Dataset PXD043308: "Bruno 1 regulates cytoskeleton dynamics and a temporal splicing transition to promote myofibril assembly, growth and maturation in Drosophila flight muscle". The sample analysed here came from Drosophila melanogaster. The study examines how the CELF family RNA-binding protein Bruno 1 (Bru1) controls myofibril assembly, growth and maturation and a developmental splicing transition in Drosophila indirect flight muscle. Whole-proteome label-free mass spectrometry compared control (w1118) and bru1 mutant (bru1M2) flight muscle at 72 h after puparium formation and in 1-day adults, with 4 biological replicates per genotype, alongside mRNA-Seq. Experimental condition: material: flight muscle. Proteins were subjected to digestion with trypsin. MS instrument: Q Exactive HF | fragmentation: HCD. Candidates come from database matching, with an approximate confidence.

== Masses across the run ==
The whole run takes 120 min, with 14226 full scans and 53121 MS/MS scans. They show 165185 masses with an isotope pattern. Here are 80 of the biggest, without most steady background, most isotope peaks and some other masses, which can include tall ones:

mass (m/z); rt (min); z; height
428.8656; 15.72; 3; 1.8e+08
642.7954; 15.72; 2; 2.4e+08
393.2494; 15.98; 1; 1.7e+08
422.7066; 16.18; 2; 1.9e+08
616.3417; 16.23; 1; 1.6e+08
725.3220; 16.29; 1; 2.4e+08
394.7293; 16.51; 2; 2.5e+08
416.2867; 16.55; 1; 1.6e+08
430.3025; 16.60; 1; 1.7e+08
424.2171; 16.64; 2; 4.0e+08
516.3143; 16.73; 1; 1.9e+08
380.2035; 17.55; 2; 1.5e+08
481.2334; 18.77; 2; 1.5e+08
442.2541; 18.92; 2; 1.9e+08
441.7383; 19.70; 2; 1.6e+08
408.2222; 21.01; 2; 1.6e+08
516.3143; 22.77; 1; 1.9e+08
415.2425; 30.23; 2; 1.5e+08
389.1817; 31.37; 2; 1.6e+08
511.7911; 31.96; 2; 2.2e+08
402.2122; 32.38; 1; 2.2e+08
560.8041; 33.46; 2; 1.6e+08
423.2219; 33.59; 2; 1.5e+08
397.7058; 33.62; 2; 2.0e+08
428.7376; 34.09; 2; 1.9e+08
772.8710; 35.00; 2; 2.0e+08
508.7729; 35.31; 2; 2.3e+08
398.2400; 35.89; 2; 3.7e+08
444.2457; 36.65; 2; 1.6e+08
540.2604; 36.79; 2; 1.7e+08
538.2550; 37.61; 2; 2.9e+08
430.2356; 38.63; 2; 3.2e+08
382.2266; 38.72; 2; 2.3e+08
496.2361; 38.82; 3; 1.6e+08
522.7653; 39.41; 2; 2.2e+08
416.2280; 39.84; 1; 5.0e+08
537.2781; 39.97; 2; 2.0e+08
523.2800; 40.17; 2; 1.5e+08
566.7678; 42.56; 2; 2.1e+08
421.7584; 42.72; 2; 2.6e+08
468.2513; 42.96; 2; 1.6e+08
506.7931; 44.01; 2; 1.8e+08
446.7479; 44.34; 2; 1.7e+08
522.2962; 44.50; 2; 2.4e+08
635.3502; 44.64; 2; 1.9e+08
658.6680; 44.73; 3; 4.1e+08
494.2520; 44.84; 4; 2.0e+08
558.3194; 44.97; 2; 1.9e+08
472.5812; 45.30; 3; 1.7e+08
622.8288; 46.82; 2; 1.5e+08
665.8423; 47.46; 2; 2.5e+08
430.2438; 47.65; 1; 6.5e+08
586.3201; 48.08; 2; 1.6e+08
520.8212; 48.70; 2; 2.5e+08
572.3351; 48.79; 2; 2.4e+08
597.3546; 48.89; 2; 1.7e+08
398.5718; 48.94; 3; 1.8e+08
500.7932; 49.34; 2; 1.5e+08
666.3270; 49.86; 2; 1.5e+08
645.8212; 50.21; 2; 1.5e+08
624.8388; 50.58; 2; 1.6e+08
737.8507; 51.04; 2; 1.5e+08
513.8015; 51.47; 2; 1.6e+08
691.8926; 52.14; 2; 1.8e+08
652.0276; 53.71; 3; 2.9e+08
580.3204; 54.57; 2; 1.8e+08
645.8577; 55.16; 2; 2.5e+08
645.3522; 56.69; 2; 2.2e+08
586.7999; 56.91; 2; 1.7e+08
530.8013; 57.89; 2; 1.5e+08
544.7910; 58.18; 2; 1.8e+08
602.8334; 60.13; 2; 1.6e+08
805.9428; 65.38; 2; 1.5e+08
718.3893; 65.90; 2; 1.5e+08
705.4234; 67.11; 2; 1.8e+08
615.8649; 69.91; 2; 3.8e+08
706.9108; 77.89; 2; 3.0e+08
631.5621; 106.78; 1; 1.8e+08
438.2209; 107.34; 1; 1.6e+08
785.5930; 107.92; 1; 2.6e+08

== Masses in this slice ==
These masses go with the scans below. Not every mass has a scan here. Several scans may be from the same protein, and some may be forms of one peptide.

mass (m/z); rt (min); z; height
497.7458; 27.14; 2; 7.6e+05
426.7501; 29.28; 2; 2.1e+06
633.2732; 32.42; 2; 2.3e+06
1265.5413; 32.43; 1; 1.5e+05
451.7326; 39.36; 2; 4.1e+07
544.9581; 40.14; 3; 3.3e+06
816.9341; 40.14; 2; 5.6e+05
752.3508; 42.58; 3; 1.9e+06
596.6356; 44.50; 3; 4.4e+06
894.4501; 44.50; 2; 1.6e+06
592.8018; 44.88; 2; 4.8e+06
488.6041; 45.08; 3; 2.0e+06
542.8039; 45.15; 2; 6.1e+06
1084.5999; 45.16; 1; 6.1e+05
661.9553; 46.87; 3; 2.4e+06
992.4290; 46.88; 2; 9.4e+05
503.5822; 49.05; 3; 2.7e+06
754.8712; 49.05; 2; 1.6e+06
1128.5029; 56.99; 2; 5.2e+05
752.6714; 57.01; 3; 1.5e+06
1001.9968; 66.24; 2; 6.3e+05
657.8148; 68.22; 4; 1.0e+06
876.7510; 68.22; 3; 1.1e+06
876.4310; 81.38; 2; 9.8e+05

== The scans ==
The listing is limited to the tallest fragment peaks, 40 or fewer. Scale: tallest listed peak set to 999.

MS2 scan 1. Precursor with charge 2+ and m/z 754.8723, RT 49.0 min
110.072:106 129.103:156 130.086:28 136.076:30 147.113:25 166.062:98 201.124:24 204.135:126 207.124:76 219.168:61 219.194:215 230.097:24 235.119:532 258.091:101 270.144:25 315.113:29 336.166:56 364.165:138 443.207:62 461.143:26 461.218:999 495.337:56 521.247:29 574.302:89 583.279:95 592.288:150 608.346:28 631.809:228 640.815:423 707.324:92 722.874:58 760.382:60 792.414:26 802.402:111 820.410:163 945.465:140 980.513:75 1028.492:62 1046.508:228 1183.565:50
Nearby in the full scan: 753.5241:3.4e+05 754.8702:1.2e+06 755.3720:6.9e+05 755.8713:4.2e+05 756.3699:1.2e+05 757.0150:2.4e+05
Peak identities: y1 +K 147.113, y2 +G 204.135, y3 +C[+57.0215] 364.165, y4 +P 461.218, y5 +L 574.302, y6 +W 760.382, y8 +GQ 945.465, y9 +T 1046.508, y10 +H 1183.565, y10^2+ 592.288, y11^2+ +P 640.815, y1-H2O 129.103, y1-NH3 130.086, y4-H2O 443.207, y9-H2O 1028.492, y10-H2O^2+ 583.279, y11-H2O^2+ 631.809, a2 201.124, PH-CO internal 207.124, PC[+57.0215]-CO internal 230.097, PH internal 235.119, PC[+57.0215] internal 258.091, PC[+57.0215]G internal 315.113, PHT internal 336.166, PHTGQ internal 521.247, PHTGQW internal 707.324, immonium H 110.072
Hits: {"LDPHTGQWLPC[+57.0215]GK": 0.99}

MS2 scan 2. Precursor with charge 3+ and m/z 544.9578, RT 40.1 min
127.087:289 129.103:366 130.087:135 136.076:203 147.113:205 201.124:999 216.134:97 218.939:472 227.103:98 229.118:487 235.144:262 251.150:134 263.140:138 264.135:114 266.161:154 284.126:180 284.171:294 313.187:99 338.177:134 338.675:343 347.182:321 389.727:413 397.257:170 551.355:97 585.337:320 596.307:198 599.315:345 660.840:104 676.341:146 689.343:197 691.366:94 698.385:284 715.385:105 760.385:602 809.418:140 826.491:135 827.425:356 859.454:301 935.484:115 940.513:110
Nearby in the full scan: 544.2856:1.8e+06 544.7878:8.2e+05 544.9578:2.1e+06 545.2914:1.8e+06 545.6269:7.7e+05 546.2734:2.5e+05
Peak identities: y1 +K 147.113, y2 +H 284.171, y3 +I 397.257, y5 +SD 599.315, y6 +V 698.385, y7 +E 827.425, y8 +I 940.513, y12^2+ 660.840, b3 +PSK 313.187, b6 +PEG 596.307, b7^2+ +P 347.182, b9 +IE 935.484, y1-H2O 129.103, y1-NH3 130.087, y2-H2O 266.161, y7-H2O 809.418, b7-H2O^2+ 338.177, PEG internal 284.126
Hits: {"PSKPEGPIEVSDIHK": 0.50, "PSKPEGPLEVSDIHK": 0.50}
The sequence fits with Ile and with Leu.

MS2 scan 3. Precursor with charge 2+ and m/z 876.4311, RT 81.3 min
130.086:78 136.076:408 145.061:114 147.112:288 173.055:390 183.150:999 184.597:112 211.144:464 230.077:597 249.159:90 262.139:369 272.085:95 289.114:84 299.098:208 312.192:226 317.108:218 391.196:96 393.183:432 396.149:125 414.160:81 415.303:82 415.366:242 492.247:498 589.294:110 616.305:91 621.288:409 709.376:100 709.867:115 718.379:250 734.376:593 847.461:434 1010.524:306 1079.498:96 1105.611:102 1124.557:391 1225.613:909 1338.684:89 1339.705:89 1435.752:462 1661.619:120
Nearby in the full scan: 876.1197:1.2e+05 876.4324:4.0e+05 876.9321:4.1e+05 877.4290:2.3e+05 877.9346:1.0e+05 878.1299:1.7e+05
Peak identities: y1 +K 147.112, y2 +D 262.139, y3 +M 393.183, y4 +V 492.247, y5 +E 621.288, y6 +I 734.376, y7 +I 847.461, y8 +Y 1010.524, y9 +N 1124.557, y10 +T 1225.613, y11 +I 1338.684, y12 +P 1435.752, y12^2+ 718.379, b2 +DG 173.055, b3 +G 230.077, b4 +S 317.108, b5 +P 414.160, y1-NH3 130.086, y12-H2O^2+ 709.376, y12-NH3^2+ 709.867, b4-H2O 299.098, b5-H2O 396.149, a2 145.061, a4 289.114, PI-CO internal 183.150, PI internal 211.144, PIT internal 312.192, NYI internal 391.196, PITNY internal 589.294, immonium Y 136.076
Hits: {"DGGSPITNYIIEVMDK": 0.99}

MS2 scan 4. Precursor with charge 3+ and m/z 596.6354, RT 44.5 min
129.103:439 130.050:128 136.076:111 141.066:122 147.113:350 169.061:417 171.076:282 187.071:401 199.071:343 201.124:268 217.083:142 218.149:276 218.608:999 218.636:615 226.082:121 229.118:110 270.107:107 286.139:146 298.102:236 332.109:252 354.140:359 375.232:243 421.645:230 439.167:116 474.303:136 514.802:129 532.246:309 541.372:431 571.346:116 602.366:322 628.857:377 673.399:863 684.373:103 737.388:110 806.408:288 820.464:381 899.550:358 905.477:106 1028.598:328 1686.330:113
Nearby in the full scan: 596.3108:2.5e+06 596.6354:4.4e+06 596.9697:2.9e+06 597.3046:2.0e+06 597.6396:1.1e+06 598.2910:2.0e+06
Peak identities: y1 +K 147.113, y2 +A 218.149, y5 +PII 541.372, y8 +TEK 899.550, y9 +E 1028.598, y9^2+ 514.802, y10^2+ +L 571.346, y11^2+ +D 628.857, b2 +EG 187.071, y1-H2O 129.103, y2-NH3 201.124, y12-H2O^2+ 684.373, b2-H2O 169.061, b3-H2O 298.102, SED internal 332.109
Hits: {"EGESEDLETEKPIIAK": 0.99}

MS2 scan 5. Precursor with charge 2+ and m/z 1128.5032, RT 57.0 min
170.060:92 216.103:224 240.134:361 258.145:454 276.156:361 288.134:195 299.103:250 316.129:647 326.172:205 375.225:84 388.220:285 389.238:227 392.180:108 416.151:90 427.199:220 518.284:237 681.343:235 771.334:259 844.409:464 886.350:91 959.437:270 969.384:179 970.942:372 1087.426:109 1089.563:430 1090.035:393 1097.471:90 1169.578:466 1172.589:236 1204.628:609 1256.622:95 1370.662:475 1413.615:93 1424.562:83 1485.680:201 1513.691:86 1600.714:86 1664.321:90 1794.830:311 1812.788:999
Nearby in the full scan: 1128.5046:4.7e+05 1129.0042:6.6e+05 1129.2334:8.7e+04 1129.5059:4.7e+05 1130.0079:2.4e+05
Peak identities: y2 +EK 276.156, y3 +I 389.238, y4 +E 518.284, y5 +Y 681.343, y6 +Y 844.409, y7 +D 959.437, y9 +PI 1169.578, y10 +S 1256.622, y12 +GG 1370.662, y13 +D 1485.680, y14 +D 1600.714, y16 +PD 1812.788, y17^2+ +K 970.942, b2 +WE 316.129, b6 771.334, b7 +D 886.350, b10 +GGS 1087.426, y2-H2O 258.145, b3-NH3 427.199, a2 288.134, PID internal 326.172, IDY internal 392.180
Hits: {"WEKPDDDGGSPIDYYEIEK": 0.99}

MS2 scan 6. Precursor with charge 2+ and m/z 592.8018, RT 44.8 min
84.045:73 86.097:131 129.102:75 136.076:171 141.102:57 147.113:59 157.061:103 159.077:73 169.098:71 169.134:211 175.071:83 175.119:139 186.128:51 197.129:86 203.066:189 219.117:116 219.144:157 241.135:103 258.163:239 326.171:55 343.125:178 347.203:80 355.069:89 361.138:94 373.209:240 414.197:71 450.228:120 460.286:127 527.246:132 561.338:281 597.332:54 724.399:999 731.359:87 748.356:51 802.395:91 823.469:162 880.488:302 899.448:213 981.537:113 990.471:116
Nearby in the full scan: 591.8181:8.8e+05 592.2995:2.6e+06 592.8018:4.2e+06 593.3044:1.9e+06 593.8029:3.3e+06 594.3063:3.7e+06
Peak identities: y1 +K 147.113, y3 +PE 373.209, y7 731.359, y8 +A 802.395, y9 +P 899.448, y9^2+ 450.228, y1-H2O 129.102, a2 258.163, immonium E-H2O 84.045
Hits: {"WVPAGSVDPEK": 0.95}
Apparently also in the isolation window: SDTGVYTLTAR [z=2] - y1 175.119, b2 203.066, y3 347.203, b4 361.138, y4 460.286, y5 561.338, y6 724.399, y7 823.469, y8 880.488, y9 981.537

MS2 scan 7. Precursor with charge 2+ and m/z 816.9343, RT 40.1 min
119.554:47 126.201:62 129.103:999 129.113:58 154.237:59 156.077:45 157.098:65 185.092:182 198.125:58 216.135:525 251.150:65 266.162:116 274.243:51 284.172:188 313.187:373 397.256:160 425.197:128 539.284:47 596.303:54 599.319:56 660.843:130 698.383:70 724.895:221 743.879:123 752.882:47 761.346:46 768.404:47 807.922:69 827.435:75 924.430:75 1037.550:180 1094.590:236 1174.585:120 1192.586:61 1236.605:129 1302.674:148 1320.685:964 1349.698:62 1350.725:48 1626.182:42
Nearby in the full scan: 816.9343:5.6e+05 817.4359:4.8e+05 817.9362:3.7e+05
Peak identities: y2 +HK 284.172, y3 +I 397.256, y5 +SD 599.319, y6 +V 698.383, y7 +E 827.435, y9 +PI 1037.550, y10 +G 1094.590, y12 +PE 1320.685, y12^2+ 660.843, y13^2+ +K 724.895, y14^2+ +S 768.404, b2 +PS 185.092, b3 +K 313.187, b5 +PE 539.284, b6 +G 596.303, b12 1236.605, b13 +I 1349.698, b14^2+ +H 743.879, y1-H2O 129.103, y2-H2O 266.162, y12-H2O 1302.674, a2 157.098, precursor-H2O^2+ 807.922, SK-H2O internal 198.125, SK internal 216.135, IH internal 251.150
Hits: {"PSKPEGPIEVSDIHK": 0.50, "PSKPEGPLEVSDIHK": 0.50}
The sequence fits with Ile and with Leu.

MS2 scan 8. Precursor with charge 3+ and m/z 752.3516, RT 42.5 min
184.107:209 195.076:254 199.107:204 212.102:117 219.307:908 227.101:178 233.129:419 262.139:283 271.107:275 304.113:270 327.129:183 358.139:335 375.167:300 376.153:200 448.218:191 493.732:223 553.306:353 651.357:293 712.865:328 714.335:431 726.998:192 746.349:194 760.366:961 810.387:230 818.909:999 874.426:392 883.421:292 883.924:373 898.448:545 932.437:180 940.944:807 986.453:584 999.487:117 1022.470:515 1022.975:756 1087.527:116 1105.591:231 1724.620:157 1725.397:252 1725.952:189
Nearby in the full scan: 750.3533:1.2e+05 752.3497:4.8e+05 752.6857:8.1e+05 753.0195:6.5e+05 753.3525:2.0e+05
Peak identities: y2 +DK 262.139, y3 +W 448.218, y6 +PTN 760.366, y8 +PE 986.453, y8^2+ 493.732, y12^2+ 712.865, y14^2+ +PD 818.909, y15^2+ +E 883.421, y16^2+ +D 940.944, y17^2+ +Y 1022.470, y18^3+ +P 714.335, b2 +NP 212.102, b3 +Y 375.167, y14-NH3^2+ 810.387, y15-H2O^2+ 874.426, y16-NH3^2+ 932.437, b2-NH3 195.076, b3-NH3 358.139, a2 184.107, precursor-H2O^3+ 746.349, PT internal 199.107, EP internal 227.101, PDRPGK internal 651.357, y15^2+ isotope 883.924, y17^2+ isotope 1022.975
Hits: {"NPYDEPDRPGKPEPTNWDK": 0.99}

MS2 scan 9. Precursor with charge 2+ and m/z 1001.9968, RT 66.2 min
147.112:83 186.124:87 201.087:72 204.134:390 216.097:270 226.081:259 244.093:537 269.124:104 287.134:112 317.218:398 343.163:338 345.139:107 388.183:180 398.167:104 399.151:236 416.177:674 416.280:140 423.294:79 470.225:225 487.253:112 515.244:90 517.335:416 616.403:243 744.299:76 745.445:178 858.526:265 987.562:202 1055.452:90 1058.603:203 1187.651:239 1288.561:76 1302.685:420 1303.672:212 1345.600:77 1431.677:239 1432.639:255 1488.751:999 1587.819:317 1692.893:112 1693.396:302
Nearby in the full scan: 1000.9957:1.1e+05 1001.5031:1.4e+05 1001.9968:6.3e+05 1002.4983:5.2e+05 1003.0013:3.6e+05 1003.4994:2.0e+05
Peak identities: y1 +K 147.112, y2 +G 204.134, y3 +L 317.218, y4 +V 416.280, y5 +T 517.335, y6 +V 616.403, y7 +E 745.445, y8 +L 858.526, y9 +E 987.562, y10 +A 1058.603, y11 +E 1187.651, y12 +D 1302.685, y14 +GE 1488.751, y15 +V 1587.819, b3 +ATN 287.134, b4 +E 416.177, b5 +V 515.244, y2-H2O 186.124, b3-H2O 269.124, b4-H2O 398.167, b4-NH3 399.151, a4 388.183, a5 487.253, EA internal 201.087, TN internal 216.097, NE-H2O internal 226.081, NE internal 244.093, NEV internal 343.163, TNE internal 345.139
Hits: {"ATNEVGEDEAELEVTVLGK": 0.99}

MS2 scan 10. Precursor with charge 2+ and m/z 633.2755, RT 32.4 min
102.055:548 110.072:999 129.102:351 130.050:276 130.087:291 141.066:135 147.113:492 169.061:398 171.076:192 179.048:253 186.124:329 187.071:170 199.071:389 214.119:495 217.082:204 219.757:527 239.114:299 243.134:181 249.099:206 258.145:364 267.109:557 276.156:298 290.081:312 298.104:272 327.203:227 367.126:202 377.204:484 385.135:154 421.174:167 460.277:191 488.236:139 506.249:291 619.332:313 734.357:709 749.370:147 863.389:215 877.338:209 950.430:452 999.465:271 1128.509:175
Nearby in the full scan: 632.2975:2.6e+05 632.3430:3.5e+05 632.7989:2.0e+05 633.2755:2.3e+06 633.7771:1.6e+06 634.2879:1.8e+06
Against scan 4, this peptide measures about 522.35 Da lighter. Shared peaks include that scan's b2 and y1. Shifted by that mass: scan 4's y8 to 377.204 (y3 here), y9 to 506.249 (y4 here).
Peak identities: y1 +K 147.113, y2 +E 276.156, y3 +T 377.204, y4 +E 506.249, y5 +L 619.332, y6 +D 734.357, y8 +SE 950.430, b2 +EG 187.071, y1-H2O 129.102, y1-NH3 130.087, y2-H2O 258.145, y4-H2O 488.236, b2-H2O 169.061, b3-H2O 298.104, b4-H2O 385.135, a1 102.055, ES-H2O internal 199.071, ES internal 217.082, LE internal 243.134
Hits: {"EGESEDLETEK": 0.99}

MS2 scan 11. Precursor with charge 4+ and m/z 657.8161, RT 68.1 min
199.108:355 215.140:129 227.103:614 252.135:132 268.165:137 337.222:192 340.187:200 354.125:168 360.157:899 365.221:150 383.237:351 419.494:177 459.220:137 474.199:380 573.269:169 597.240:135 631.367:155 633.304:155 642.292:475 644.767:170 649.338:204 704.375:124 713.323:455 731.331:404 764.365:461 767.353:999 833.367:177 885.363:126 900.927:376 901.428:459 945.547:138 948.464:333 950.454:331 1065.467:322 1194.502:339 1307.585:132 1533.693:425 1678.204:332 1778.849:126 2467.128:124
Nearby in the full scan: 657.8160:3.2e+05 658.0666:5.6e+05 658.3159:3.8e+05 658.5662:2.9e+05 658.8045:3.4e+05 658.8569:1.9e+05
Peak identities: y3 +HVK 383.237, y5 +EH 649.338, y6 +D 764.365, y7 +W 950.454, y8 +D 1065.467, y9 +E 1194.502, y10 +L 1307.585, y12 +PE 1533.693, y12^2+ 767.353, y15^2+ +PGL 900.927, y16^3+ +P 633.304, b4 474.199, b5 +V 573.269, b7 +SA 731.331, y4-NH3^2+ 252.135, b6-H2O 642.292, b7-H2O 713.323, PE-CO internal 199.108, PE internal 227.103, PGL internal 268.165, LPE internal 340.187, PFD internal 360.157, PFDV internal 459.220, y15^2+ isotope 901.428
Hits: {"NPFDVSAPPGLPELEDWDEHHVK": 0.99}

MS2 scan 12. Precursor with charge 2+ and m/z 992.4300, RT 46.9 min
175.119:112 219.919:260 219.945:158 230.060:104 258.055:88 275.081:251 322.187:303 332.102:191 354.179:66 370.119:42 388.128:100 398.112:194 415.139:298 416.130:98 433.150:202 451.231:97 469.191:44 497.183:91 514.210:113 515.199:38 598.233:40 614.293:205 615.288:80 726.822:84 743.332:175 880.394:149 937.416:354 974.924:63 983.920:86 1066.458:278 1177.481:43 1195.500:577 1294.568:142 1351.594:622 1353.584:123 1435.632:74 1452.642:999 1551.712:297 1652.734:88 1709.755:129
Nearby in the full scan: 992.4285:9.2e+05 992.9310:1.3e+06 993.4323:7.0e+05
Peak identities: y1 +R 175.119, y2 +F 322.187, y3 +E 451.231, y4 +Y 614.293, y5 +E 743.332, y6 +H 880.394, y7 +G 937.416, y8 +E 1066.458, y9 +E 1195.500, y10 +V 1294.568, y11 +G 1351.594, y12 +T 1452.642, y12^2+ 726.822, y13 +V 1551.712, b2 +C[+57.0215]N 275.081, b3 +G 332.102, b4 +T 433.150, y9-H2O 1177.481, b2-NH3 258.055, b4-H2O 415.139, b5-H2O 514.210, precursor-NH3^2+ 983.920
Hits: {"C[+57.0215]NGTVTGVEEGHEYEFR": 0.99}

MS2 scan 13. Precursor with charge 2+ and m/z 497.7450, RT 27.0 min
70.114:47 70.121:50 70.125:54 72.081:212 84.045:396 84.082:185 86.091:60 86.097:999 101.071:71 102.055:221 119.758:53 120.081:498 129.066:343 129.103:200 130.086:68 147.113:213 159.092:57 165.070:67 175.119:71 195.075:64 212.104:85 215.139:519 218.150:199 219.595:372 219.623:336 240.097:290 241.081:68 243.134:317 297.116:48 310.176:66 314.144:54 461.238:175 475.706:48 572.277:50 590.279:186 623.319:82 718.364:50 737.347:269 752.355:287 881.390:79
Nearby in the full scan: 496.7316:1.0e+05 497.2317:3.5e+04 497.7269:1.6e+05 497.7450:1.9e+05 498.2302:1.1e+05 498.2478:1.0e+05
Peak identities: y1 +K 147.113, y2 +Y 310.176, y5 +GQQ 623.319, y6 +E 752.355, y7 +E 881.390, b2 +LE 243.134, y1-H2O 129.103, y1-NH3 130.086, a2 215.139, GQQ internal 314.144, immonium E-H2O 84.045, immonium K-NH3 84.082, immonium L/I 86.097, immonium Q 101.071, immonium E 102.055
Hits: {"LEEGQQYK": 0.99}

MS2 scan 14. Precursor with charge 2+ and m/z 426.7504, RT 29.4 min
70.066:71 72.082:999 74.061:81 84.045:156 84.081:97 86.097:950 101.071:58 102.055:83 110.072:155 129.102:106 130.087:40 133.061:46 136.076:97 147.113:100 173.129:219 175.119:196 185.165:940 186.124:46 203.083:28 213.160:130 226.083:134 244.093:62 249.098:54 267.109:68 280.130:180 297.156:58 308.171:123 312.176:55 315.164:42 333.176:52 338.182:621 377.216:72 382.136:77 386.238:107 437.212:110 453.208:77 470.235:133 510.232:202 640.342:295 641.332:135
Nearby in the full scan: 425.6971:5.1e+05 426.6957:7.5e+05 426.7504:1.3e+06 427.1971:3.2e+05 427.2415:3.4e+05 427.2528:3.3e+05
Peak identities: y1 +K 147.113, y3 +EG 333.176, y4 +H 470.235, y6 +GL 640.342, y7^2+ +I 377.216, b2 +VI 213.160, y1-H2O 129.102, y1-NH3 130.087, y2-H2O 186.124, y3-H2O 315.164, y4-NH3 453.208, a2 185.165, HE-H2O internal 249.098, HE internal 267.109, GLH internal 308.171, GLHE internal 437.212, immonium V 72.082, immonium E-H2O 84.045, immonium K-NH3 84.081, immonium L/I 86.097, immonium E 102.055, immonium H 110.072
Hits: {"VIGLHEGK": 0.99}

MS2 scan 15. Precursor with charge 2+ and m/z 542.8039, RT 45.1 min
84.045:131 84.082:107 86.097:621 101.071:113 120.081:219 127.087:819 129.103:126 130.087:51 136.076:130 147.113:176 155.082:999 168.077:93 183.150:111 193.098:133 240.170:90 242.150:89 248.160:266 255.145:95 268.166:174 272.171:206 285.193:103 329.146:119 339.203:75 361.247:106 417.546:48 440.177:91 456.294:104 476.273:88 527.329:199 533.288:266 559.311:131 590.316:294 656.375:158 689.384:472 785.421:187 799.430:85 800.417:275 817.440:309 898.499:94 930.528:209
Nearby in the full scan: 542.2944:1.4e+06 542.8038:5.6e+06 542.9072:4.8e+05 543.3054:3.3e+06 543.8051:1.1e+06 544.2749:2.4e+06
Peak identities: y1 +K 147.113, y2 +T 248.160, y3 +I 361.247, y4 +D 476.273, y5 +N 590.316, y6 +V 689.384, y7 +Q 817.440, y8 +L 930.528, b2 +GP 155.082, b3 +L 268.166, y1-H2O 129.103, y1-NH3 130.087, y7-H2O 799.430, y7-NH3 800.417, a2 127.087, a3 240.170, LQ internal 242.150, VND internal 329.146, PLQ internal 339.203, immonium Q-NH3 84.045, immonium K-NH3 84.082, immonium L/I 86.097, immonium Q 101.071
Hits: {"GPLQVNDITK": 0.99}

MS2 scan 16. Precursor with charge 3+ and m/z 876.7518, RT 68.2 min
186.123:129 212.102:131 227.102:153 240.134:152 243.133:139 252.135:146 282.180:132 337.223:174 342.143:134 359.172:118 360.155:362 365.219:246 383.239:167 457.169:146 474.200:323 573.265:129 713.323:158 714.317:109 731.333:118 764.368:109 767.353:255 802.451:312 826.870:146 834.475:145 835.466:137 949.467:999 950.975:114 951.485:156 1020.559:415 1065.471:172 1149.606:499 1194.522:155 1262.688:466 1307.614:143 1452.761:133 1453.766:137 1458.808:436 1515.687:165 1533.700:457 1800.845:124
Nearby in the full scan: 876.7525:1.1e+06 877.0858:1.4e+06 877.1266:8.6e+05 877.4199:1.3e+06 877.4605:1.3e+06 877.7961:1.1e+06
The same neutral mass as scan 11, in a different charge state and at about the same time. Recurring here: that scan's b7, y3, y6, y8, y9, y10, y12 and y12^2+.
Peak identities: y3 +HVK 383.239, y6 +DEH 764.368, y8 +DW 1065.471, y9 +E 1194.522, y10 +L 1307.614, y12 +PE 1533.700, y12^2+ 767.353, y15 +PGL 1800.845, y16^2+ +P 949.467, b2 +NP 212.102, b3 +F 359.172, b4 +D 474.200, b5 +V 573.265, b7 +SA 731.333, y4-NH3^2+ 252.135, y12-H2O 1515.687, b3-NH3 342.143, b4-NH3 457.169, b7-H2O 713.323, b7-NH3 714.317, PE internal 227.102, EL internal 243.133, PFD internal 360.155, PPGL internal 365.219
Hits: {"NPFDVSAPPGLPELEDWDEHHVK": 0.99}

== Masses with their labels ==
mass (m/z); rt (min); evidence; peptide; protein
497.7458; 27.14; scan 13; LEEGQQYK; Bent, isoform I (L0MN91)
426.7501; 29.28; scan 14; VIGLHEGK; Bent, isoform I (L0MN91)
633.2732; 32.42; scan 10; EGESEDLETEK; Bent, isoform I (L0MN91)
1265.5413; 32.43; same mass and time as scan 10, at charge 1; EGESEDLETEK; Bent, isoform I (L0MN91)
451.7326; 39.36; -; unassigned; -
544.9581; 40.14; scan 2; PSKPEGPIEVSDIHK (I or L uncertain); Bent, isoform I (L0MN91)
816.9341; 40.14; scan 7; PSKPEGPIEVSDIHK (I or L uncertain); Bent, isoform I (L0MN91)
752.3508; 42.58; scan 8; NPYDEPDRPGKPEPTNWDK; Bent, isoform I (L0MN91)
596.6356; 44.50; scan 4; EGESEDLETEKPIIAK; Bent, isoform I (L0MN91)
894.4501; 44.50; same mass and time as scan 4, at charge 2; EGESEDLETEKPIIAK; Bent, isoform I (L0MN91)
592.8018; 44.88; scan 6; WVPAGSVDPEK; Bent, isoform I (L0MN91)
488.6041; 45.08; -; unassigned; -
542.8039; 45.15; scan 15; GPLQVNDITK; Bent, isoform I (L0MN91)
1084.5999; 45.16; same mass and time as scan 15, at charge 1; GPLQVNDITK; Bent, isoform I (L0MN91)
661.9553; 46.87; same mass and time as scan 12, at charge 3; C[+57.0215]NGTVTGVEEGHEYEFR; Bent, isoform I (L0MN91)
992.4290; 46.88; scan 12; C[+57.0215]NGTVTGVEEGHEYEFR; Bent, isoform I (L0MN91)
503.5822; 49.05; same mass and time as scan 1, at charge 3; LDPHTGQWLPC[+57.0215]GK; Bent, isoform I (L0MN91)
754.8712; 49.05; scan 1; LDPHTGQWLPC[+57.0215]GK; Bent, isoform I (L0MN91)
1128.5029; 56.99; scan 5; WEKPDDDGGSPIDYYEIEK; Bent, isoform I (L0MN91)
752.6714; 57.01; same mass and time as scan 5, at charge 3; WEKPDDDGGSPIDYYEIEK; Bent, isoform I (L0MN91)
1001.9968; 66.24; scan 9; ATNEVGEDEAELEVTVLGK; Bent, isoform I (L0MN91)
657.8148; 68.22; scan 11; NPFDVSAPPGLPELEDWDEHHVK; Bent, isoform I (L0MN91)
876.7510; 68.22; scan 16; NPFDVSAPPGLPELEDWDEHHVK; Bent, isoform I (L0MN91)
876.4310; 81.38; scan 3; DGGSPITNYIIEVMDK; Bent, isoform I (L0MN91)

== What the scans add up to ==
- Scans 1, 2, 3, 4, 5, 6, 7, 8, 9, 10, 11, 12, 13, 14, 15 and 16: 14 peptides of Bent, isoform I (bt, L0MN91). These scans cover residues 3229-3243, 3276-3286, 3326-3348, 3357-3372, 3395-3402, 3508-3526, 3532-3541, 3548-3579, 3587-3594, 3606-3640 and 3684-3700 of its 8866 residues.